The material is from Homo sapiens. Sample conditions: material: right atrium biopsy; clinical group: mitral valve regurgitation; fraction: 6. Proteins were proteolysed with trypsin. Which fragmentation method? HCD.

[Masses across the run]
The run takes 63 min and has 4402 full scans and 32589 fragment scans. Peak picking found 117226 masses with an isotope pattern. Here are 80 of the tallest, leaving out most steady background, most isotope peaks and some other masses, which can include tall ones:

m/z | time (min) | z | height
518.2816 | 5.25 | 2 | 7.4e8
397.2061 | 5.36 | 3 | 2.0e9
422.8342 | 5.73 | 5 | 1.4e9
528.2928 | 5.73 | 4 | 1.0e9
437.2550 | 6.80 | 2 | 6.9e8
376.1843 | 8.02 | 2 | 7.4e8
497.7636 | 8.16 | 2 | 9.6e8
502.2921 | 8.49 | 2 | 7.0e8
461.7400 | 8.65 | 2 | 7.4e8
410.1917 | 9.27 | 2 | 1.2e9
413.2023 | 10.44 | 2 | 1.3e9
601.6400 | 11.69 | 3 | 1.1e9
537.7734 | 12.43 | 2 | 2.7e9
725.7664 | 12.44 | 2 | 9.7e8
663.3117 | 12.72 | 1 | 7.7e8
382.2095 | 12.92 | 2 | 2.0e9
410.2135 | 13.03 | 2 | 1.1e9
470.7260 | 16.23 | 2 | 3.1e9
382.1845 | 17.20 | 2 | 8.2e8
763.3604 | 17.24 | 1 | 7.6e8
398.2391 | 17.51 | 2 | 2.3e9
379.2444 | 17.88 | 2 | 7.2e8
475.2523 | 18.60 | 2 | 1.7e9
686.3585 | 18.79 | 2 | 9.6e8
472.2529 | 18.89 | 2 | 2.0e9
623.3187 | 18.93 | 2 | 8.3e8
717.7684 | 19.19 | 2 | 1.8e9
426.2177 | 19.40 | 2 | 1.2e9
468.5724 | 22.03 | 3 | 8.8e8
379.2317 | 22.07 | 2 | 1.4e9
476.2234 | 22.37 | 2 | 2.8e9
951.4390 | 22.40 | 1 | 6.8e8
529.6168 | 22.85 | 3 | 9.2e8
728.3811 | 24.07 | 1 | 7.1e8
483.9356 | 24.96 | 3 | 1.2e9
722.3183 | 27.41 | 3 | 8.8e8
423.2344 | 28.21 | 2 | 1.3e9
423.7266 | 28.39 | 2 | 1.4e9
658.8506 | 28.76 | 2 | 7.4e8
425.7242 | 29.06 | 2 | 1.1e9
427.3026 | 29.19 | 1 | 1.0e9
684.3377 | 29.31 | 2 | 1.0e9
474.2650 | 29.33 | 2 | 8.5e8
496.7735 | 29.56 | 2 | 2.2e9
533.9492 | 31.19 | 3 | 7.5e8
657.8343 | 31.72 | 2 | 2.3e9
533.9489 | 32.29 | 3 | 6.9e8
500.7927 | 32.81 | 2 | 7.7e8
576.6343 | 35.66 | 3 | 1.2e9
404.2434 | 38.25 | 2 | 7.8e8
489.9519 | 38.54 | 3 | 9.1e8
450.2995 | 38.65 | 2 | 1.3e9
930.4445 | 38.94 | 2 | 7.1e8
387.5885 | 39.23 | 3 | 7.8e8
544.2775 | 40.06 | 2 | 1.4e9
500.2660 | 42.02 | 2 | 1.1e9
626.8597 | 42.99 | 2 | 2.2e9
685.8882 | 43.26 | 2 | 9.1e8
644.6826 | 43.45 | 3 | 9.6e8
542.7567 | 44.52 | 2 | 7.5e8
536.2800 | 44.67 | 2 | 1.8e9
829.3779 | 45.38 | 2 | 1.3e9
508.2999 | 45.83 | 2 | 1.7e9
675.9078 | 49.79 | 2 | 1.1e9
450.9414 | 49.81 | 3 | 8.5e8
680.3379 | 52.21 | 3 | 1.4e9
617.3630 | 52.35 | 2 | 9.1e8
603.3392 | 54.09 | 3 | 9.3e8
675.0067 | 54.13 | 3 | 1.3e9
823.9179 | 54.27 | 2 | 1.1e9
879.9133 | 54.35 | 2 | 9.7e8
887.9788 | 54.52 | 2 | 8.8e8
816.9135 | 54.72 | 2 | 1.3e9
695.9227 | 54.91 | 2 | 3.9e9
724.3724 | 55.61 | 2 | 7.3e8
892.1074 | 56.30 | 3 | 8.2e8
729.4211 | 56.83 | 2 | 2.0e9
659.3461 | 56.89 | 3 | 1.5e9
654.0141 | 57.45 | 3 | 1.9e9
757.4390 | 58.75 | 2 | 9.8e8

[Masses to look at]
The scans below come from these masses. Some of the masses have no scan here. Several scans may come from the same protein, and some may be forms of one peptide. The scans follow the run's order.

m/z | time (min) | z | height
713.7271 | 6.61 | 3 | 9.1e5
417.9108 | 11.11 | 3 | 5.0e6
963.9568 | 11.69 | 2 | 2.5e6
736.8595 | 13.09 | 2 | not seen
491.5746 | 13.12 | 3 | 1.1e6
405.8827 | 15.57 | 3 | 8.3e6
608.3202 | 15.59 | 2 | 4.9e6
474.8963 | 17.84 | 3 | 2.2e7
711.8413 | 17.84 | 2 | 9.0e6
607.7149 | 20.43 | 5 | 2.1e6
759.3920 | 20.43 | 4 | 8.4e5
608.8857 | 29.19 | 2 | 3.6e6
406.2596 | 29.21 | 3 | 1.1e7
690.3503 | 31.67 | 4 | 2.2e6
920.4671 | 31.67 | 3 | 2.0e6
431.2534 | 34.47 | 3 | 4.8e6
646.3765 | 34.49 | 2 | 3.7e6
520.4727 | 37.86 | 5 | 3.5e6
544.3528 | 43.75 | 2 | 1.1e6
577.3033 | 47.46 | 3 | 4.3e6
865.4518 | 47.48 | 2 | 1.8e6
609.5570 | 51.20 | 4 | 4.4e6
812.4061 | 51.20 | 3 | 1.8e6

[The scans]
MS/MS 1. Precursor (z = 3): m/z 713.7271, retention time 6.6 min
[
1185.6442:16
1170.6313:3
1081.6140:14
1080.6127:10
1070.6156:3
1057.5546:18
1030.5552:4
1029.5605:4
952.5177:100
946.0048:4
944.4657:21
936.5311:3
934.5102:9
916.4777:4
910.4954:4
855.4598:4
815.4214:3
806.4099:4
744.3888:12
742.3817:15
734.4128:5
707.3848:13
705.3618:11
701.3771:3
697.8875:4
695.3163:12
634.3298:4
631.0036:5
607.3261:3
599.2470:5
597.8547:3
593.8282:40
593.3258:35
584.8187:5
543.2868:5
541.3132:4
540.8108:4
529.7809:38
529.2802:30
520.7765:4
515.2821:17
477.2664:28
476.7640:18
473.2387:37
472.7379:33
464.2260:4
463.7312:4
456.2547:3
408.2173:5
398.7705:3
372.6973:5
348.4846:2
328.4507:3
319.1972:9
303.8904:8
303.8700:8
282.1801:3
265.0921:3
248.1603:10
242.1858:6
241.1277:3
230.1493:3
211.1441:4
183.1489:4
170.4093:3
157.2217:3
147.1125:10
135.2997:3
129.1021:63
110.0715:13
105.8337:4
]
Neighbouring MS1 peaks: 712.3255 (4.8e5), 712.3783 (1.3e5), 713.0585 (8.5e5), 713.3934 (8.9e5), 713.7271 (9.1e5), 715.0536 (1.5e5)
Interpreted peaks: no assignments
Possible identities: unidentified

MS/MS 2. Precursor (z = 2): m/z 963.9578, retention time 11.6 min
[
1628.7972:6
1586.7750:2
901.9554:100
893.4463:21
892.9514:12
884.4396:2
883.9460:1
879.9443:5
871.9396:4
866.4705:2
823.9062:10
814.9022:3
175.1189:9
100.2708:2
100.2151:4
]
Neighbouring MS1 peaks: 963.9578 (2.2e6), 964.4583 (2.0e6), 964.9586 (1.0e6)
Interpreted peaks: no assignments
Possible identities: no peptide assigned

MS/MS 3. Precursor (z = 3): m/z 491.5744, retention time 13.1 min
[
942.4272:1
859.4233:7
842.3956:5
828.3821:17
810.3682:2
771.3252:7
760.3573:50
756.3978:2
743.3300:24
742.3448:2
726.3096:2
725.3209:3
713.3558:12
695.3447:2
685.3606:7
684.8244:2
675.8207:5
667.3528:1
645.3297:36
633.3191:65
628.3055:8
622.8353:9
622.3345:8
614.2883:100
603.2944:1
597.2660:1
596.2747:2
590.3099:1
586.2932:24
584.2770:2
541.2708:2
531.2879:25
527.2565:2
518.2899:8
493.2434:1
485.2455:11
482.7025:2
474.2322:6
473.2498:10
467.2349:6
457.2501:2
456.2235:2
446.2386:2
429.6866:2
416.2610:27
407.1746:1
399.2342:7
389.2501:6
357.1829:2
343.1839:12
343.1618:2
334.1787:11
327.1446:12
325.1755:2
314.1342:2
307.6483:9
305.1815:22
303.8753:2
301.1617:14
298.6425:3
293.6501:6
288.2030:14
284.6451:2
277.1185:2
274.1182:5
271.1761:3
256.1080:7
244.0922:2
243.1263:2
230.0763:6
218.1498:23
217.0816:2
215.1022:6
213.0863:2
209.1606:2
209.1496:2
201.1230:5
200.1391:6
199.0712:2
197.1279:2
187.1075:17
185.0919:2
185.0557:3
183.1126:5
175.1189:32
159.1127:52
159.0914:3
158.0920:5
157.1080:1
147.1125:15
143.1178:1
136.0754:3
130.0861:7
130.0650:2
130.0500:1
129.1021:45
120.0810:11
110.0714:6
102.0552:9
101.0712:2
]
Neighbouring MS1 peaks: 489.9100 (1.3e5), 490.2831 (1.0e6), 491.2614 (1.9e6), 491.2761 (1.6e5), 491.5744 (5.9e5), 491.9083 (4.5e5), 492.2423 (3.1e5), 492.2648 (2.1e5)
Interpreted peaks: 614.29: b6, 760.36: y6, 645.33: y5, 175.12: y1, 416.26: y3, 531.29: y4, 586.29: a6, 743.33: y6-NH3, 828.38: b8, 187.11: internal VD-CO, 288.20: y2, 301.16: b3, 713.36: b7, 485.25: b5, 307.65: b6++, 102.06: imm. E, 628.31: y5-NH3, 399.23: y3-NH3, 685.36: a7, 859.42: y7, 467.23: b5-H2O, 215.10: internal VD, 230.08: internal DN, 158.09: y1-NH3, 842.40: y7-NH3, 298.64: b6-H2O++, 271.18: y2-NH3, 596.27: b6-H2O, 742.34: y6-H2O, 810.37: b8-H2O, 357.18: b7++, 695.34: b7-H2O, 244.09: internal DQ, 101.07: imm. Q, 243.13: b5++, 185.09: internal PS, 314.13: internal PSE, 457.25: a5, 199.07: internal SE-H2O, 217.08: internal SE, 684.82: y12-NH3++, 157.11: y1-H2O, 597.27: b6-NH3, 942.43: b9
Possible identities: {"SGRPSEVDNDQLR": 0.99}
Source protein: Histone-lysine N-methyltransferase SETMAR (SETMAR, Q53H47)

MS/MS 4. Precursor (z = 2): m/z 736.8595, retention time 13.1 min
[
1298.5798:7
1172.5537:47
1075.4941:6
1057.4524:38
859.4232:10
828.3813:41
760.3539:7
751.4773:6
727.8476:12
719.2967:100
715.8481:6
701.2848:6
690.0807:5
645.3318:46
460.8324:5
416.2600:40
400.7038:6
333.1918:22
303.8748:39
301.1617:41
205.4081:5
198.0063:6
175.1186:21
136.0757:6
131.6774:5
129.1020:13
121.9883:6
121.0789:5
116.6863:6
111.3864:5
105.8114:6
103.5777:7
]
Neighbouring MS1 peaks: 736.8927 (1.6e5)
Same neutral mass as scan 3, at another charge and at about the same time. Shared peaks include scan 3's b3, b8, y1, y3, y5, y6 and y7.
Interpreted peaks: 1172.55: y10, 645.33: y5, 301.16: b3, 828.38: b8, 416.26: y3, 1057.45: b10, 175.12: y1, 727.85: prec-H2O++, 859.42: y7, 760.35: y6, 1298.58: b12, 1075.49: y9
Possible identities: {"SGRPSEVDNDQLR": 0.99}
Source protein: Histone-lysine N-methyltransferase SETMAR (SETMAR, Q53H47)

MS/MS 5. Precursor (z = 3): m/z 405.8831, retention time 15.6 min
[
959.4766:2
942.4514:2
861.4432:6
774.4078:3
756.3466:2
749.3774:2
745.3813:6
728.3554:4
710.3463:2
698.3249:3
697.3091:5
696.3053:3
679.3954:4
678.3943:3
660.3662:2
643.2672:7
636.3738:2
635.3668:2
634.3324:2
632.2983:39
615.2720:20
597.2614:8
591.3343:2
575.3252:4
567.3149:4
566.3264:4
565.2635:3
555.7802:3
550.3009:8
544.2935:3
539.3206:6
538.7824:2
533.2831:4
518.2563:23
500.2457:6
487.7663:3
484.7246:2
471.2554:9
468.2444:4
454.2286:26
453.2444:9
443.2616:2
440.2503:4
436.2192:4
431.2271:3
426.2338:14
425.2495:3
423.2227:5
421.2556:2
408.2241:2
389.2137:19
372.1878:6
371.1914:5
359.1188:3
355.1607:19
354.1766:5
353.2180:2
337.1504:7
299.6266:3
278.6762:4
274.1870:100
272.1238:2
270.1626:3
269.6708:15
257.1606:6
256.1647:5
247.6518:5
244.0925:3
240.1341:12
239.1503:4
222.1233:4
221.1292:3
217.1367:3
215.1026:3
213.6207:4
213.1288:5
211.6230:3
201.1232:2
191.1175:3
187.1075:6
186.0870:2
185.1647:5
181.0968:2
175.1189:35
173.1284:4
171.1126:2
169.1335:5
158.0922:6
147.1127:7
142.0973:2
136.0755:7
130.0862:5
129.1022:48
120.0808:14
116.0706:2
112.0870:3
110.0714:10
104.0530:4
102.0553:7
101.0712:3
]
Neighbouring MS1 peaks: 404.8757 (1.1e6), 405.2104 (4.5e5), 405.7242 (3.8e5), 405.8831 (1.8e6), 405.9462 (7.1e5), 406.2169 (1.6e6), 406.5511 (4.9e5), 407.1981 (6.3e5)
Interpreted peaks: 274.19: y2, 632.30: y5, 175.12: y1, 454.23: b4-NH3, 518.26: y4, 615.27: y5-NH3, 355.16: b3-NH3, 389.21: y3, 120.08: b2-H2O++, 240.13: b2-NH3, 453.24: b4-H2O, 471.26: b4, 102.06: imm. E, 372.19: b3, 745.38: y6, 500.25: y4-H2O, 257.16: b2, 187.11: internal DV-CO, 158.09: y1-NH3, 354.18: b3-H2O, 239.15: b2-H2O, 566.33: b5-H2O, 728.36: y6-NH3, 567.31: b5-NH3, 101.07: a1, 215.10: internal DV, 544.29: y9++, 359.12: internal NED, 244.09: internal NE, 112.09: imm. R-NH3, 959.48: y8, 443.26: a4, 942.45: b8
Possible identities: {"QKDVLNEDVR": 0.99}
Source protein: Rho-associated protein kinase 2 (ROCK2, O75116)

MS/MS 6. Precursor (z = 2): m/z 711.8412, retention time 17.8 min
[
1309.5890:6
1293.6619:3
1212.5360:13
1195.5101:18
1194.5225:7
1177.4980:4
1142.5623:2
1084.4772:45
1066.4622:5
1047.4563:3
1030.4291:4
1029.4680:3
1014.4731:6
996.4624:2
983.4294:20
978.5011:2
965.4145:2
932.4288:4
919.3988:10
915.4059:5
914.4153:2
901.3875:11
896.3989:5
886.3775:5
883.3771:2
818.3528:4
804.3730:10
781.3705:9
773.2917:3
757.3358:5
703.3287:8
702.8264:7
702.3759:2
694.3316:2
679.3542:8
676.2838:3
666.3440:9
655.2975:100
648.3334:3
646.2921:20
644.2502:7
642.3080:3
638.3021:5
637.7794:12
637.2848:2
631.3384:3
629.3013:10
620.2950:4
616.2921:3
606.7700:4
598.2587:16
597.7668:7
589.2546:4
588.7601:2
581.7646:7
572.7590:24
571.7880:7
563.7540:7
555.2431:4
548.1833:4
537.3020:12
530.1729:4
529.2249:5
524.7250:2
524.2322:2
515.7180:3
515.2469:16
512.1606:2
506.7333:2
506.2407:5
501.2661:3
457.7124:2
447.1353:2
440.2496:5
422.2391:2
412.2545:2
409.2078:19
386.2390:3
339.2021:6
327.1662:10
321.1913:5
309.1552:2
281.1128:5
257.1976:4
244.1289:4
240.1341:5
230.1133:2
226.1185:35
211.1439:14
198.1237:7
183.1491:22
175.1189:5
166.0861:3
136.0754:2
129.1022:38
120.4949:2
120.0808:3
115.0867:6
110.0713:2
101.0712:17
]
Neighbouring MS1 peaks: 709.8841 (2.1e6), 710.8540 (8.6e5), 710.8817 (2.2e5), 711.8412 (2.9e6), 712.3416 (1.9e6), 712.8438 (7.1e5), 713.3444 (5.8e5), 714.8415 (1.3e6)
Interpreted peaks: 655.30: y11++, 1084.48: y9, 226.12: internal PQ, 183.15: a2, 983.43: y8, 646.29: y11-H2O++, 409.21: y3, 1195.51: y10-NH3, 101.07: imm. Q, 598.26: y10-NH3++, 211.14: b2, 1212.54: y10, 537.30: y4, 327.17: internal PQT, 629.30: b11++, 781.37: y6, 666.34: y5, 703.33: prec-NH3++, 644.25: internal PQTSDD, 571.79: b10++, 198.12: internal PQ-CO, 597.77: y10-H2O++, 1194.52: y10-H2O, 339.20: b3, 1309.59: y11, 1014.47: b9, 757.34: b7, 529.22: internal PQTSD, 896.40: y7, 281.11: y2, 1066.46: y9-H2O, 321.19: b3-H2O, 440.25: b4, 886.38: b8, 606.77: y10++, 620.30: b11-H2O++, 257.20: internal KK, 244.13: internal KD, 642.31: b6, 120.08: imm. F, 648.33: y5-H2O, 386.24: internal EKK, 501.27: internal DEKK, 166.09: y1, 965.41: y8-H2O, 309.16: internal PQT-H2O, 230.11: internal QT, 412.25: a4, 1142.56: b10, 447.14: internal SDDE, 996.46: b9-H2O, 422.24: b4-H2O
Possible identities: {"LPQTSDDEKKDF": 0.99}
Source protein: SRA stem-loop-interacting RNA-binding protein, mitochondrial (SLIRP, Q9GZT3)

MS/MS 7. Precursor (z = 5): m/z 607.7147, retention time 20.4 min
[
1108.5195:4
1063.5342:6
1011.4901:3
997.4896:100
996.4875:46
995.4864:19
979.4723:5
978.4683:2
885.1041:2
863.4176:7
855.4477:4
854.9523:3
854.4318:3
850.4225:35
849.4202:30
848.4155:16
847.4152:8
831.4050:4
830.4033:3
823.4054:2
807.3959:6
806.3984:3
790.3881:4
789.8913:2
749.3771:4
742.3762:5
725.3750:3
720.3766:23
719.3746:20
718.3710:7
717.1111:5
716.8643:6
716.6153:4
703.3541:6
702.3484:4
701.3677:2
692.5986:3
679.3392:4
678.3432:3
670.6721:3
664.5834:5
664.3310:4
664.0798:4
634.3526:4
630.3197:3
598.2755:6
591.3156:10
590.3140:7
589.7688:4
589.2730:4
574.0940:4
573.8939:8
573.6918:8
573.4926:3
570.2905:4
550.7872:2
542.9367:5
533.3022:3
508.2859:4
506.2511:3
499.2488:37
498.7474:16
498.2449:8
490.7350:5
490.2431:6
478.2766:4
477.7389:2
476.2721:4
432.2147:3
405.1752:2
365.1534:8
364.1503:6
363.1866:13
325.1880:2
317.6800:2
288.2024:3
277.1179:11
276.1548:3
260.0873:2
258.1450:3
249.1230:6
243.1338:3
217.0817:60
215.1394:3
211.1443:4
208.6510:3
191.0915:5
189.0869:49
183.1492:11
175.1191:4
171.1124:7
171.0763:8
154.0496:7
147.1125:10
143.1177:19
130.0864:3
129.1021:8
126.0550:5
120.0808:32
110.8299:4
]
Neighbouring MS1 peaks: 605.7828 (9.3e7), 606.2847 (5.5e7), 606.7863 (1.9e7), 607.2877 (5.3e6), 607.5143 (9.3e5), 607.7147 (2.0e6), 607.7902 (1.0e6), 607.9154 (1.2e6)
Interpreted peaks: 143.12: a2, 147.11: y1, 129.10: y1-H2O, 573.89: y26^5 13C2, 573.69: y26^5 13C, 171.11: b2, 863.42: y7, 1063.53: y9, 742.38: y13++, 749.38: y6, 855.45: y15++ 13C, 634.35: y5, 574.09: y26^5 13C3, 533.30: y4, 854.95: y15++, 573.49: y26^5, 670.67: y18+++, 130.09: y1-NH3, 432.21: y7++, 823.41: y22+++, 885.10: y24+++, 317.68: y5++
Possible identities: {"AVPLNASKQDGPM[Oxidation]PKPHSVSLNDTETRK isolated at M+1": 0.80, "none of these": 0.20}
Source protein: Vesicle-associated membrane protein-associated protein A (VAPA, Q9P0L0), if the peptide is right

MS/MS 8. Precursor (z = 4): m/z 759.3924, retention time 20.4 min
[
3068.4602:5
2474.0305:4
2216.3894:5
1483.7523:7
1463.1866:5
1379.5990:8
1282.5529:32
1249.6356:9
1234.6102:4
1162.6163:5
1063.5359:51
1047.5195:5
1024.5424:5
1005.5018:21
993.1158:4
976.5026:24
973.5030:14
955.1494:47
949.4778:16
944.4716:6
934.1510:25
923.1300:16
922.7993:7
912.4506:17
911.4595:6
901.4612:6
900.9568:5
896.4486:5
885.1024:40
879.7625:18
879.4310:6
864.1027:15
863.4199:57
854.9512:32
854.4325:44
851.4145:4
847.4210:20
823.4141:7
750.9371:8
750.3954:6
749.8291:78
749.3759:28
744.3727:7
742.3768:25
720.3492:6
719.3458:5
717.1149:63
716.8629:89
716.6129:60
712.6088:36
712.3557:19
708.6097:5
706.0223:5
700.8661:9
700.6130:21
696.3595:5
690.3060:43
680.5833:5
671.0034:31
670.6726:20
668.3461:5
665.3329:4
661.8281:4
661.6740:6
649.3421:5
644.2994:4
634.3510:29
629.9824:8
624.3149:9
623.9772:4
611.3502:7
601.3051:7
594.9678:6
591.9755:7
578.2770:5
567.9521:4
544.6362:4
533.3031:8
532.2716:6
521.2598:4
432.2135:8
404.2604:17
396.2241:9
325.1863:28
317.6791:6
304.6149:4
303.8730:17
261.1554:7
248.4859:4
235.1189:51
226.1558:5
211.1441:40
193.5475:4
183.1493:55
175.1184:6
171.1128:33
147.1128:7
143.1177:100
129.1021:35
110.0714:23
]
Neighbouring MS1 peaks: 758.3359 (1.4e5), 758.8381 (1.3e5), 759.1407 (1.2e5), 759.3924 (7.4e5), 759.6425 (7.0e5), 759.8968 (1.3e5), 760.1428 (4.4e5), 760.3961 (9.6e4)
Interpreted peaks: 143.12: a2, 716.86: y26++++ 13C, 717.11: y26++++ 13C2, 716.61: y26++++, 863.42: y7, 1063.54: y9, 955.15: y26+++, 885.10: y24+++, 129.10: y1-H2O, 171.11: b2, 854.95: y15++, 671.00: y18+++ 13C, 634.35: y5, 325.19: internal PLN, 749.38: y6, 742.38: y13++, 976.50: y8, 110.07: imm. H, 1005.50: y18++, 670.67: y18+++, 404.26: y3, 923.13: y25+++ 13C, 973.50: y18-CH4SO++, 1249.64: y11, 396.22: internal PLNA, 432.21: y7++, 533.30: y4, 922.80: y25+++, 611.35: internal PLNASK, 1483.75: y13, 147.11: y1, 823.41: y22+++, 532.27: y9++, 317.68: y5++, 1024.54: b10, 1234.61: y22++
Possible identities: {"AVPLNASKQDGPM[Oxidation]PKPHSVSLNDTETRK isolated at M+1": 0.95}
Source protein: Vesicle-associated membrane protein-associated protein A (VAPA, Q9P0L0)

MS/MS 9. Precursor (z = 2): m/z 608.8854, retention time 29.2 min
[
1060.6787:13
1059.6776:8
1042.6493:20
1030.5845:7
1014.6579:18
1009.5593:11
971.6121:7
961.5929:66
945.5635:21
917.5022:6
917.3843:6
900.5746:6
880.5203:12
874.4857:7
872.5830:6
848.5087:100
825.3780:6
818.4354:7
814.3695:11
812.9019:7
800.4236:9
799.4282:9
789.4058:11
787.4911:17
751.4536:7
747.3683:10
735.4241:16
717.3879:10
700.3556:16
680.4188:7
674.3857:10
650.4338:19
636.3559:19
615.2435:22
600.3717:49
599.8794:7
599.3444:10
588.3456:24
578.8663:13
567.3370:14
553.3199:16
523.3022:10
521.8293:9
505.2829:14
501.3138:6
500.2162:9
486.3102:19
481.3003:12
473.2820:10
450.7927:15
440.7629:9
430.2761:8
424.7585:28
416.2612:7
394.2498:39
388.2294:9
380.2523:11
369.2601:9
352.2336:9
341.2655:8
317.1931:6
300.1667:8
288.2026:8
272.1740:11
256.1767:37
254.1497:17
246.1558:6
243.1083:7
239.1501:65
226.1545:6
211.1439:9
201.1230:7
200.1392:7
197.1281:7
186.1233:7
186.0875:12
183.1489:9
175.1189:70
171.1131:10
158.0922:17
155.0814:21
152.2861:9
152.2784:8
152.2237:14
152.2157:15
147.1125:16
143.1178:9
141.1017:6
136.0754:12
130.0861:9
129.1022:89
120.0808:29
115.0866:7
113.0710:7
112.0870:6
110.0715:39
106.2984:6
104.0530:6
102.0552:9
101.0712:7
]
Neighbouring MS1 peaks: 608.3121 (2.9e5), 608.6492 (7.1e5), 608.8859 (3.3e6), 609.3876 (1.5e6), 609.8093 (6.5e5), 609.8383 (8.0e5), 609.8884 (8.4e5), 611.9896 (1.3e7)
Interpreted peaks: 848.51: y8, 175.12: y1, 961.59: y9, 239.15: b2-NH3, 600.37: prec-NH3++, 110.07: imm. H, 394.25: b7++, 256.18: b2, 424.76: y8++, 1042.65: b10, 650.43: b6, 486.31: b9++, 1014.66: a10, 787.49: b7, 158.09: y1-NH3, 450.79: b8++, 567.34: y5, 481.30: y9++, 352.23: b3-NH3, 521.83: b10++, 369.26: b3, 211.14: internal LP, 183.15: internal LP-CO, 341.27: a3, 430.28: y4, 300.17: y3-NH3, 751.45: y7, 680.42: y6, 599.88: prec-H2O++, 971.61: b9, 317.19: y3, 246.16: y2, 900.57: b8, 112.09: imm. R-NH3, 872.58: a8
Possible identities: {"VRLPALHIAAR": 0.99}
Source protein: Ankyrin-3 (ANK3, Q12955) (or a close relative)

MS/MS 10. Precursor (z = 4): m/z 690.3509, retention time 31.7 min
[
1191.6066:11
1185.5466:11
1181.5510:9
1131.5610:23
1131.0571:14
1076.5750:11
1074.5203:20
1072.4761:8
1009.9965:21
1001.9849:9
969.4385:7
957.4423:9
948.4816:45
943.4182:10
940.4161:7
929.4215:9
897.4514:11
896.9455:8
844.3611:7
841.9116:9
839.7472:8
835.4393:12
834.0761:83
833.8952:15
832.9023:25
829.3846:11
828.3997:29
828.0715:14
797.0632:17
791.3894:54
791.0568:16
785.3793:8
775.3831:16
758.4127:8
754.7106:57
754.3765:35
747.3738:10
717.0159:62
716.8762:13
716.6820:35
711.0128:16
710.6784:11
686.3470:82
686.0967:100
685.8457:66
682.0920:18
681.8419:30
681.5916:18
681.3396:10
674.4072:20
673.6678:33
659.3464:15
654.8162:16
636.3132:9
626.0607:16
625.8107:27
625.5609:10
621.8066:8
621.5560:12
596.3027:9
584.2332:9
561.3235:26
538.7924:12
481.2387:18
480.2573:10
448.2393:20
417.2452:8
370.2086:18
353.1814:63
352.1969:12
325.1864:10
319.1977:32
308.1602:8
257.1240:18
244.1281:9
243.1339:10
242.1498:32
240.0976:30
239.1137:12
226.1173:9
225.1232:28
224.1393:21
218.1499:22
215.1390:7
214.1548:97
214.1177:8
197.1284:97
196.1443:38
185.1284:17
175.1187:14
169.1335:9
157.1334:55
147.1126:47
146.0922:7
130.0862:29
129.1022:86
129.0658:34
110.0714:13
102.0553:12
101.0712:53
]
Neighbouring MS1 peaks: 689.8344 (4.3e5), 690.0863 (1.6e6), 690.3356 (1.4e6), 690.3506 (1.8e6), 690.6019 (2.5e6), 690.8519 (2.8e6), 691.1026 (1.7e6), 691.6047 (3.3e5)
Interpreted peaks: 686.10: prec-NH3++++, 214.15: a2, 129.10: y1-H2O, 686.35: prec-NH3++++ 13C, 685.85: prec-H2O++++, 353.18: b3-NH3, 717.02: y18+++ 13C, 754.71: y19+++ 13C, 101.07: a1, 147.11: y1, 948.48: y8, 716.68: y18+++, 754.38: y19+++, 673.67: y17+++, 242.15: b2, 319.20: y3, 130.09: y1-NH3, 225.12: b2-NH3, 561.32: y5, 832.90: b14-H2O++, 1131.56: y19++ 13C, 218.15: y2, 1010.00: y17++, 224.14: b2-H2O, 674.41: y6, 1074.52: y18++, 448.24: y4, 481.24: b4-NH3, 370.21: b3, 257.12: internal QQ, 797.06: y20+++, 775.38: b13-H2O++, 654.82: b11-H2O++, 1131.06: y19++, 716.88: y12++, 102.06: imm. E, 538.79: y9++, 352.20: b3-H2O, 1191.61: y10, 897.45: b15-H2O++ 13C, 1076.58: y9, 480.26: b4-H2O, 243.13: internal LE, 841.91: b14++, 244.13: internal DK, 596.30: y10++, 839.75: y21+++, 896.95: b15-H2O++, 215.14: internal LE-CO
Possible identities: {"QIQQLESNNRDLQDKNC[Carbamidomethyl]LLETAK": 0.99}
Source protein: Rho-associated protein kinase 2 (ROCK2, O75116)

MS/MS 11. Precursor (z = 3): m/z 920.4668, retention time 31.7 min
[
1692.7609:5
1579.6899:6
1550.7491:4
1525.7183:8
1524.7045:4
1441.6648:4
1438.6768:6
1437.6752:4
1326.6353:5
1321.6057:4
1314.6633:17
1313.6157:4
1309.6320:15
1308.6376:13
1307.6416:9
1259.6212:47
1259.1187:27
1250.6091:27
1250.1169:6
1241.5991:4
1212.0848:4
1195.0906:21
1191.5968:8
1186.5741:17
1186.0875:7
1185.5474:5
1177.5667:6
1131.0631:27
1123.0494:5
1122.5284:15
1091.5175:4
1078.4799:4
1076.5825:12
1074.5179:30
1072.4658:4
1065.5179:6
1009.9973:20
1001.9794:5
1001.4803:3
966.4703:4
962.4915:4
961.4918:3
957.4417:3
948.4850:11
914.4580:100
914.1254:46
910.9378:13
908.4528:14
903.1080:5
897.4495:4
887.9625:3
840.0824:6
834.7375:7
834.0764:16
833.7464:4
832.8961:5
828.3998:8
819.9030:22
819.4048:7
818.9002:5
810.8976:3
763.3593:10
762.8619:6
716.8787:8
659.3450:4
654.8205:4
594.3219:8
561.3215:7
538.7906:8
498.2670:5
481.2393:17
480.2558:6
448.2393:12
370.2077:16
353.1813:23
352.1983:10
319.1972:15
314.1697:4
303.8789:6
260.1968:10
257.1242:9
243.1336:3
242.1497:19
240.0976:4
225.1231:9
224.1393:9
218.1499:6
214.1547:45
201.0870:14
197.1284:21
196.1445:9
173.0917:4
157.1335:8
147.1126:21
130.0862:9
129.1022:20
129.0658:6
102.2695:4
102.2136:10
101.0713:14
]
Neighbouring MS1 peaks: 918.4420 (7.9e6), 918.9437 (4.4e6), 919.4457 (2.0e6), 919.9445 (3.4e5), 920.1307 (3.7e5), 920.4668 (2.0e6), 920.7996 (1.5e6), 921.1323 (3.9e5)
Interpreted peaks: 914.46: prec-NH3+++, 1259.62: y21++ 13C, 914.13: prec-H2O+++, 214.15: a2, 1074.52: y18++, 1250.61: y21-NH3++, 1259.12: y21++, 1131.06: y19++, 353.18: b3-NH3, 147.11: y1, 1195.09: y20++, 129.10: y1-H2O, 1010.00: y17++, 242.15: b2, 481.24: b4-NH3, 1186.57: y20-NH3++, 370.21: b3, 319.20: y3, 1309.63: b11-H2O 13C, 101.07: a1, 1308.64: b11-H2O, 1076.58: y9, 448.24: y4, 948.49: y8, 352.20: b3-H2O, 130.09: y1-NH3, 257.12: internal QQ, 225.12: b2-NH3, 224.14: b2-H2O, 594.32: b5-NH3, 716.88: y12++, 538.79: y9++, 1191.60: y10, 561.32: y5, 1186.09: y20-H2O++, 1250.12: y21-H2O++, 1065.52: y18-H2O++, 218.15: y2, 480.26: b4-H2O, 498.27: b4, 1326.64: b11, 1001.98: y17-NH3++ 13C, 832.90: b14-H2O++, 654.82: b11-H2O++, 897.45: b15-NH3++, 1550.75: b13-NH3, 1212.08: b20-NH3++, 173.09: internal TA, 1001.48: y17-NH3++, 243.13: internal LE
Possible identities: {"QIQQLESNNRDLQDKNC[Carbamidomethyl]LLETAK isolated at M+1": 0.99}
Source protein: Rho-associated protein kinase 2 (ROCK2, O75116)

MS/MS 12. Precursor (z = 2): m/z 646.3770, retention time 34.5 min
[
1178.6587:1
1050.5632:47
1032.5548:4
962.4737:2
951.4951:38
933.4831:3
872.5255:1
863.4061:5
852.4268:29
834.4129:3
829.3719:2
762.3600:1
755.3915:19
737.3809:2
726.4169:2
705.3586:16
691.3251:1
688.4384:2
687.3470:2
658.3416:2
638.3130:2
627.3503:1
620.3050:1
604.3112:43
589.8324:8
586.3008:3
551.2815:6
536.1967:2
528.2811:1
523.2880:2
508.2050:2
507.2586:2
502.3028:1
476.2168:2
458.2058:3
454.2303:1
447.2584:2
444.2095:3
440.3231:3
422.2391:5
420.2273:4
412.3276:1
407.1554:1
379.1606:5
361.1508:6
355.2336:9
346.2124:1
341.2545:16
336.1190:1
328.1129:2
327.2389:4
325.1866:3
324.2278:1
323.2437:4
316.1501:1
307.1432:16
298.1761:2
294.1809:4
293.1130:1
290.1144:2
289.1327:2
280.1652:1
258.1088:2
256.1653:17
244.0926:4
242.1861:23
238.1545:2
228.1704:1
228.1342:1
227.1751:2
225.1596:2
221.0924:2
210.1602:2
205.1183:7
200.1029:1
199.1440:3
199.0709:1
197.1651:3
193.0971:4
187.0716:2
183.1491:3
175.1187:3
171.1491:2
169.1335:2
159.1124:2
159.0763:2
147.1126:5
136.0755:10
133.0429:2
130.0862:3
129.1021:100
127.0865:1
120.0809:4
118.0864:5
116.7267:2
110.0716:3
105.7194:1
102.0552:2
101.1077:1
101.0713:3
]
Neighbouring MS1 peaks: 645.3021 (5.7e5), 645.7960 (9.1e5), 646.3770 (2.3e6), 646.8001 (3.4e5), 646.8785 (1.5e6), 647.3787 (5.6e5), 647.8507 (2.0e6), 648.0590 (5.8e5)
Interpreted peaks: 129.10: y1-H2O, 1050.56: y9, 604.31: y5, 951.50: y8, 852.43: y7, 242.19: b2, 307.14: y2, 341.25: b3, 705.36: y6, 589.83: y10++, 361.15: internal SIC[Carbamidomethyl], 147.11: y1, 120.08: imm. F, 420.23: y3, 323.24: b3-H2O, 327.24: internal KVV, 1032.55: y9-H2O, 130.09: y1-NH3, 586.30: y5-H2O, 834.41: y7-H2O, 440.32: b4, 458.21: internal PSIC[Carbamidomethyl], 933.48: y8-H2O, 199.14: internal VV, 290.11: y2-NH3, 171.15: internal VV-CO, 289.13: y2-H2O, 133.04: imm. C(cam), 687.35: y6-H2O, 507.26: y4, 225.16: b2-NH3, 447.26: internal VVFT, 688.44: b6, 298.18: internal PSI, 280.17: internal PSI-H2O, 346.21: internal VVF, 412.33: a4, 101.11: imm. K, 872.53: b8, 228.17: internal KV, 1178.66: y10, 324.23: b3-NH3
Possible identities: {"IKVVFTPSIC[Carbamidomethyl]K": 0.99}
Source protein: Latent-transforming growth factor beta-binding protein 1 (LTBP1, Q14766)

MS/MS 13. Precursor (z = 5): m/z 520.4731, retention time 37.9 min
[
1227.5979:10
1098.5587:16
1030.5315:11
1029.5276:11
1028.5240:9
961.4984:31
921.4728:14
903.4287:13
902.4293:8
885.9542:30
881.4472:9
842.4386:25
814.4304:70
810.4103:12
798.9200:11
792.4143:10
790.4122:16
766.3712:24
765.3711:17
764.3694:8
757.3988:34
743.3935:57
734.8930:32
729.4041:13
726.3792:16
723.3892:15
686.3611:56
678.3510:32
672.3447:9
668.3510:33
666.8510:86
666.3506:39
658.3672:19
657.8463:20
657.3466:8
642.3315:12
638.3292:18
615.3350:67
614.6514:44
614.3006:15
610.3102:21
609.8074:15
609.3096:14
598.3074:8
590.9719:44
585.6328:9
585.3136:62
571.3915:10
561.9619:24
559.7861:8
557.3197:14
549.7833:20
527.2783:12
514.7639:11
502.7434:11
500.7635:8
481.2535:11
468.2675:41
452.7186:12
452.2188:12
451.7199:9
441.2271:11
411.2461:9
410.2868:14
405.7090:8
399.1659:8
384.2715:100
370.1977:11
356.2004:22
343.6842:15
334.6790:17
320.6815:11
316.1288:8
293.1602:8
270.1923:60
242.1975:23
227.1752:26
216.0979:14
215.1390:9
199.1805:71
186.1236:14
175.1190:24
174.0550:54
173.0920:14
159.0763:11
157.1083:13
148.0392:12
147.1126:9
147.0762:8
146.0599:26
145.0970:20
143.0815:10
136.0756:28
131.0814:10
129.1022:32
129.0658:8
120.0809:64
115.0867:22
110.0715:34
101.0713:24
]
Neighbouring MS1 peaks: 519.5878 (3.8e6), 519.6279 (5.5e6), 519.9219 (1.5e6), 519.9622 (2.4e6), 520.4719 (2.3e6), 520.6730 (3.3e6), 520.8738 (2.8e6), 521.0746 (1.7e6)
Interpreted peaks: 814.43: y7, 615.34: y5, 120.08: imm. F, 585.31: b4, 270.19: b2, 743.39: y6, 686.36: b5, 590.97: y15+++, 614.65: y16+++, 468.27: y4, 757.40: b6, 110.07: imm. H, 668.35: b5-H2O, 734.89: y12++, 678.35: y11++, 961.50: y8, 885.95: y15++, 842.44: y14++, 175.12: y1, 101.07: imm. Q, 561.96: y14+++, 242.20: a2, 115.09: internal AA-CO, 145.10: internal TA-CO, 549.78: y9++, 658.37: a5, 638.33: y17+++, 334.68: b5-H2O++, 790.41: y13-NH3++, 1098.56: y9, 614.30: y10++, 343.68: b5++, 921.47: y16++, 216.10: internal SQ, 173.09: internal TA, 557.32: a4, 157.11: y1-H2O, 729.40: a6, 481.25: y8++, 370.20: b6-H2O++, 798.92: y13++, 441.23: internal FGHV, 159.08: internal AS, 143.08: internal AA, 131.08: internal AS-CO, 1227.60: y10, 411.25: y3, 316.13: internal PW[Dioxidation], 293.16: b4++, 598.31: y5-NH3
Possible identities: {"RIPW[Dioxidation]TAASSQLKEHFAQFGHVR": 0.90}
Source protein: SRA stem-loop-interacting RNA-binding protein, mitochondrial (SLIRP, Q9GZT3)

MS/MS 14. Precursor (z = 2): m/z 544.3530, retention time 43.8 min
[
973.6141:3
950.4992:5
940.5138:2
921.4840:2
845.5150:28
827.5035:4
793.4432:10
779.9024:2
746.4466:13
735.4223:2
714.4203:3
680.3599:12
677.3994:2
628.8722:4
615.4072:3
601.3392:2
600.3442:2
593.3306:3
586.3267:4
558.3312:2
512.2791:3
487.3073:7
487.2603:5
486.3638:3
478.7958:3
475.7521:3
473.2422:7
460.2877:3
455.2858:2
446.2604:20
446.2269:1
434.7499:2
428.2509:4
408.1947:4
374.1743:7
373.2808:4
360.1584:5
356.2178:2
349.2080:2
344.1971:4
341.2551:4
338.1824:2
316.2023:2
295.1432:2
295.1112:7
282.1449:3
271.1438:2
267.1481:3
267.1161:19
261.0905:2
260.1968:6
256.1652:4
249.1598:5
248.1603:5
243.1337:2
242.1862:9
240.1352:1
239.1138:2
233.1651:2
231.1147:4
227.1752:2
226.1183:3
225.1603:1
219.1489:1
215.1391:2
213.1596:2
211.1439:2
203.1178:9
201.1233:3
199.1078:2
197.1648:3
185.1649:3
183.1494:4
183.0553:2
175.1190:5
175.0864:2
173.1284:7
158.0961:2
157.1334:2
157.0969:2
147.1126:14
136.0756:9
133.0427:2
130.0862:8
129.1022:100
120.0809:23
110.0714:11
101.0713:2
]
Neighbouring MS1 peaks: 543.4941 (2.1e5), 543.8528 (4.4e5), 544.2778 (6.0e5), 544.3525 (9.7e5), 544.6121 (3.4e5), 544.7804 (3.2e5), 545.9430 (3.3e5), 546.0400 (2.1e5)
Interpreted peaks: 129.10: y1-H2O, 845.52: y7, 147.11: y1, 746.45: y6, 242.19: b2, 130.09: y1-NH3, 374.17: internal MEL, 487.31: y8++, 473.24: internal VMEL, 260.20: y2, 360.16: internal VME, 487.26: internal MELL, 373.28: y3, 341.26: b3, 827.50: b7, 486.36: y4, 478.80: y8-NH3++, 973.61: y8, 714.42: b6, 615.41: y5, 601.34: b5, 356.22: internal ELL, 225.16: b2-NH3
Possible identities: {"IKVMELLLK isolated at M+1": 0.99}
Source protein: Ankyrin-3 (ANK3, Q12955)

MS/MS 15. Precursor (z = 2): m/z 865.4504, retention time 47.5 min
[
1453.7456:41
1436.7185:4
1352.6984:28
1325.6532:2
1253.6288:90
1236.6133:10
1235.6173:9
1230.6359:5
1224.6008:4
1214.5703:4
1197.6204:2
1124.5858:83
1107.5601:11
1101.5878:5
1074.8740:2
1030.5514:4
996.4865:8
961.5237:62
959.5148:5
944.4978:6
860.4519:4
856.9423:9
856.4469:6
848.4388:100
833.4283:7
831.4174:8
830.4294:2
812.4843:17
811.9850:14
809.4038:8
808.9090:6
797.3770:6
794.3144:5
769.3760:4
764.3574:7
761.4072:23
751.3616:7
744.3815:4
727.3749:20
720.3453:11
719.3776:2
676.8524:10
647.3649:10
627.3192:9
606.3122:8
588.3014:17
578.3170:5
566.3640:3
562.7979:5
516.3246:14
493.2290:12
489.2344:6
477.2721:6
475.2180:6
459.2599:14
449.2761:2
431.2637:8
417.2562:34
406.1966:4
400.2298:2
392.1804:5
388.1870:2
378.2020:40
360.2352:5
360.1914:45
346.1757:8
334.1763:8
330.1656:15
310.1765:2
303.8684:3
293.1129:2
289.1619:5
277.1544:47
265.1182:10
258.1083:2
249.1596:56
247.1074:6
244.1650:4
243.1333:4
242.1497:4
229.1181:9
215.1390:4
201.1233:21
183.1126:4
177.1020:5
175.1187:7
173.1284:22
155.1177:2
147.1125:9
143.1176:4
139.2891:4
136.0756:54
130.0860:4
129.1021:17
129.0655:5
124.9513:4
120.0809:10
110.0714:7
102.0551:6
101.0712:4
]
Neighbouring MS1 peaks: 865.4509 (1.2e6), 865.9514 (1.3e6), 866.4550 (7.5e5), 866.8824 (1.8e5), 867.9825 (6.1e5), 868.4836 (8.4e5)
Interpreted peaks: 848.44: y8, 1253.63: y11, 1124.59: y10, 961.52: y9, 249.16: a2, 136.08: imm. Y, 277.15: b2, 360.19: b3-H2O, 1453.75: y13, 378.20: b3, 417.26: y4, 1352.70: y12, 761.41: y7, 173.13: internal TV-CO, 201.12: internal TV, 727.37: y13++, 129.10: y1-H2O, 588.30: b5-H2O, 330.17: internal TVE, 516.32: y5, 459.26: b4-H2O, 493.23: internal YTVE, 1107.56: y10-NH3, 676.85: y12++, 265.12: internal YT, 647.36: y6, 1236.61: y11-NH3, 147.11: y1, 229.12: internal VE, 856.94: prec-NH3++, 627.32: y11++, 1235.62: y11-H2O, 606.31: b5, 831.42: y8-NH3, 809.40: y14++ 13C, 751.36: b6-H2O, 247.11: internal YT-H2O, 856.45: prec-H2O++, 944.50: y9-NH3, 808.91: y14++, 477.27: b4, 102.06: imm. E, 578.32: a5, 360.24: y3, 562.80: y10++, 392.18: internal VEY, 130.09: y1-NH3, 1436.72: y13-NH3, 183.11: internal TV-H2O, 769.38: b6, 406.20: internal EYL, 1214.57: b10, 744.38: y7-NH3, 449.28: a4, 293.11: internal EY, 388.19: internal EYL-H2O, 400.23: y4-NH3, 830.43: y8-H2O
Possible identities: {"LYTVEYLSNMVGGRK": 0.99}
Source protein: Bleomycin hydrolase (BLMH, Q13867)

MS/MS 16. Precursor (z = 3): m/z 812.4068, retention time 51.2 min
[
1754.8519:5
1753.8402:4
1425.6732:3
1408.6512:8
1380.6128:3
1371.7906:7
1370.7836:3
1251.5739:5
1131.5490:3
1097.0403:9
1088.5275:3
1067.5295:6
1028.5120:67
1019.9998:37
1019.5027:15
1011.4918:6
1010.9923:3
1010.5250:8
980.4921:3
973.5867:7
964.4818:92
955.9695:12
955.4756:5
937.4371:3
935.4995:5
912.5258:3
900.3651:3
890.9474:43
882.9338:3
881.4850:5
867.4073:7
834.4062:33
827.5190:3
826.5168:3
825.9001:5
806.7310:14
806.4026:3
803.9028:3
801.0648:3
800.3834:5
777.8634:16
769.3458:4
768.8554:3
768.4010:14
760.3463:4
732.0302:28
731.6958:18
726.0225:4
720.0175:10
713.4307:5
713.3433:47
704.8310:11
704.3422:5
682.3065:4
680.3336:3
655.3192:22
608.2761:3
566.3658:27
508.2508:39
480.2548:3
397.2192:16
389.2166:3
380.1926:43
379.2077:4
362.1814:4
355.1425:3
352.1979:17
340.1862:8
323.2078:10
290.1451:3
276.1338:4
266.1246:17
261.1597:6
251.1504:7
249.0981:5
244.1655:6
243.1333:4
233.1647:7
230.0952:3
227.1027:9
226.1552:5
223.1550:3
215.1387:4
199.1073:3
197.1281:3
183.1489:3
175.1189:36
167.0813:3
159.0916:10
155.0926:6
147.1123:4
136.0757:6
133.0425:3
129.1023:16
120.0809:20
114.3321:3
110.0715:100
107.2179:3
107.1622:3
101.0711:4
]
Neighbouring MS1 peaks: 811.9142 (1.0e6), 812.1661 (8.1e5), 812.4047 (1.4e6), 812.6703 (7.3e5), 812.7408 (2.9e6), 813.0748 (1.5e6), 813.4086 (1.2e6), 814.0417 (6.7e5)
Interpreted peaks: 110.07: imm. H, 964.48: y15++, 1028.51: y16++, 713.34: y11++, 380.19: b3, 890.95: y14++, 508.25: b4, 1020.00: y16-NH3++, 175.12: y1, 834.41: y13++, 732.03: y17+++ 13C, 655.32: b5, 120.08: imm. F, 731.70: y17+++, 266.12: internal HQ, 352.20: a3, 777.86: y12++, 1019.50: y16-H2O++, 768.40: b6, 806.73: prec-NH3+++, 955.97: y15-NH3++, 704.83: y11-NH3++, 159.09: imm. W, 227.10: internal EP, 1097.04: y17++, 340.19: internal LEP, 1408.65: y11-NH3, 1010.53: b8, 233.16: internal FL-CO, 251.15: internal LH, 261.16: internal FL, 955.48: y15-H2O++, 704.34: y11-H2O++, 800.38: y6-NH3, 881.49: b7, 825.90: y13-NH3++, 276.13: internal QF, 215.14: a2, 243.13: b2, 379.21: internal LHQ, 769.35: y12-NH3++, 101.07: imm. Q, 362.18: b3-H2O, 768.86: y12-H2O++, 1425.67: y11, 223.16: internal LH-CO, 199.11: internal EP-CO, 806.40: prec-H2O+++, 480.25: a4, 133.04: imm. C(cam), 1088.53: y17-NH3++, 937.44: y7-NH3, 608.28: y9++, 290.15: y2, 389.22: internal QFL
Possible identities: {"[Acetyl]-SLHQFLLEPITC[Carbamidomethyl]HAWNRDR": 0.99}
Source protein: Actin-related protein 2/3 complex subunit 1A (ARPC1A, Q92747)

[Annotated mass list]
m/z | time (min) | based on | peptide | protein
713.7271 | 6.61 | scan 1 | unknown | -
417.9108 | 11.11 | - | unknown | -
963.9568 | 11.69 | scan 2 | unknown | -
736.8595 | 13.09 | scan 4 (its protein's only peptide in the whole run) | SGRPSEVDNDQLR | SETMAR (rests on one peptide)
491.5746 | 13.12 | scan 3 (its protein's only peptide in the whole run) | SGRPSEVDNDQLR | SETMAR (rests on one peptide)
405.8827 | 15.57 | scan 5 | QKDVLNEDVR | ROCK2
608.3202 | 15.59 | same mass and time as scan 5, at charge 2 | QKDVLNEDVR | ROCK2
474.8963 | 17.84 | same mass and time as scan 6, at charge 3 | LPQTSDDEKKDF | SLIRP
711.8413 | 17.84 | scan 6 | LPQTSDDEKKDF | SLIRP
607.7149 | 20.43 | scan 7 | AVPLNASKQDGPM[Oxidation]PKPHSVSLNDTETRK isolated at M+1 (uncertain) | VAPA, if the peptide is right
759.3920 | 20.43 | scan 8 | AVPLNASKQDGPM[Oxidation]PKPHSVSLNDTETRK isolated at M+1 | VAPA
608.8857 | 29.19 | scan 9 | VRLPALHIAAR | ANK3 (or a close relative)
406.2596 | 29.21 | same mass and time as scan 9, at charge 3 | VRLPALHIAAR | ANK3 (or a close relative)
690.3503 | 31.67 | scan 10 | QIQQLESNNRDLQDKNC[Carbamidomethyl]LLETAK | ROCK2
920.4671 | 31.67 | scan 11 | QIQQLESNNRDLQDKNC[Carbamidomethyl]LLETAK isolated at M+1 | ROCK2
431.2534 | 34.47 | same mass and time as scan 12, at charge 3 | IKVVFTPSIC[Carbamidomethyl]K | LTBP1
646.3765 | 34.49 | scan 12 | IKVVFTPSIC[Carbamidomethyl]K | LTBP1
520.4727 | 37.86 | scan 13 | RIPW[Dioxidation]TAASSQLKEHFAQFGHVR | SLIRP
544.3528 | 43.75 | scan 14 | IKVMELLLK isolated at M+1 | ANK3
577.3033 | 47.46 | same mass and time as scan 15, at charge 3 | LYTVEYLSNMVGGRK | BLMH
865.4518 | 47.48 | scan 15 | LYTVEYLSNMVGGRK | BLMH
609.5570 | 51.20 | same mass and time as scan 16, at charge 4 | [Acetyl]-SLHQFLLEPITC[Carbamidomethyl]HAWNRDR | ARPC1A
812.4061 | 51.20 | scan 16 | [Acetyl]-SLHQFLLEPITC[Carbamidomethyl]HAWNRDR | ARPC1A

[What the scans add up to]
- Scans 5, 10 and 11: 2 peptides of Rho-associated protein kinase 2 (ROCK2, O75116). These scans cover residues 591-613 and 781-790 of its 1388 residues.
- Scans 6 and 13: 2 peptides of SRA stem-loop-interacting RNA-binding protein, mitochondrial (SLIRP, Q9GZT3). These scans cover residues 25-46 and 98-109 of its 109 residues.
- Scans 9 and 14: 2 peptides of Ankyrin-3 (ANK3, Q12955). These scans cover residues 201-211 and 413-421 of its 4377 residues. 1 of the peptides could also come from a close relative.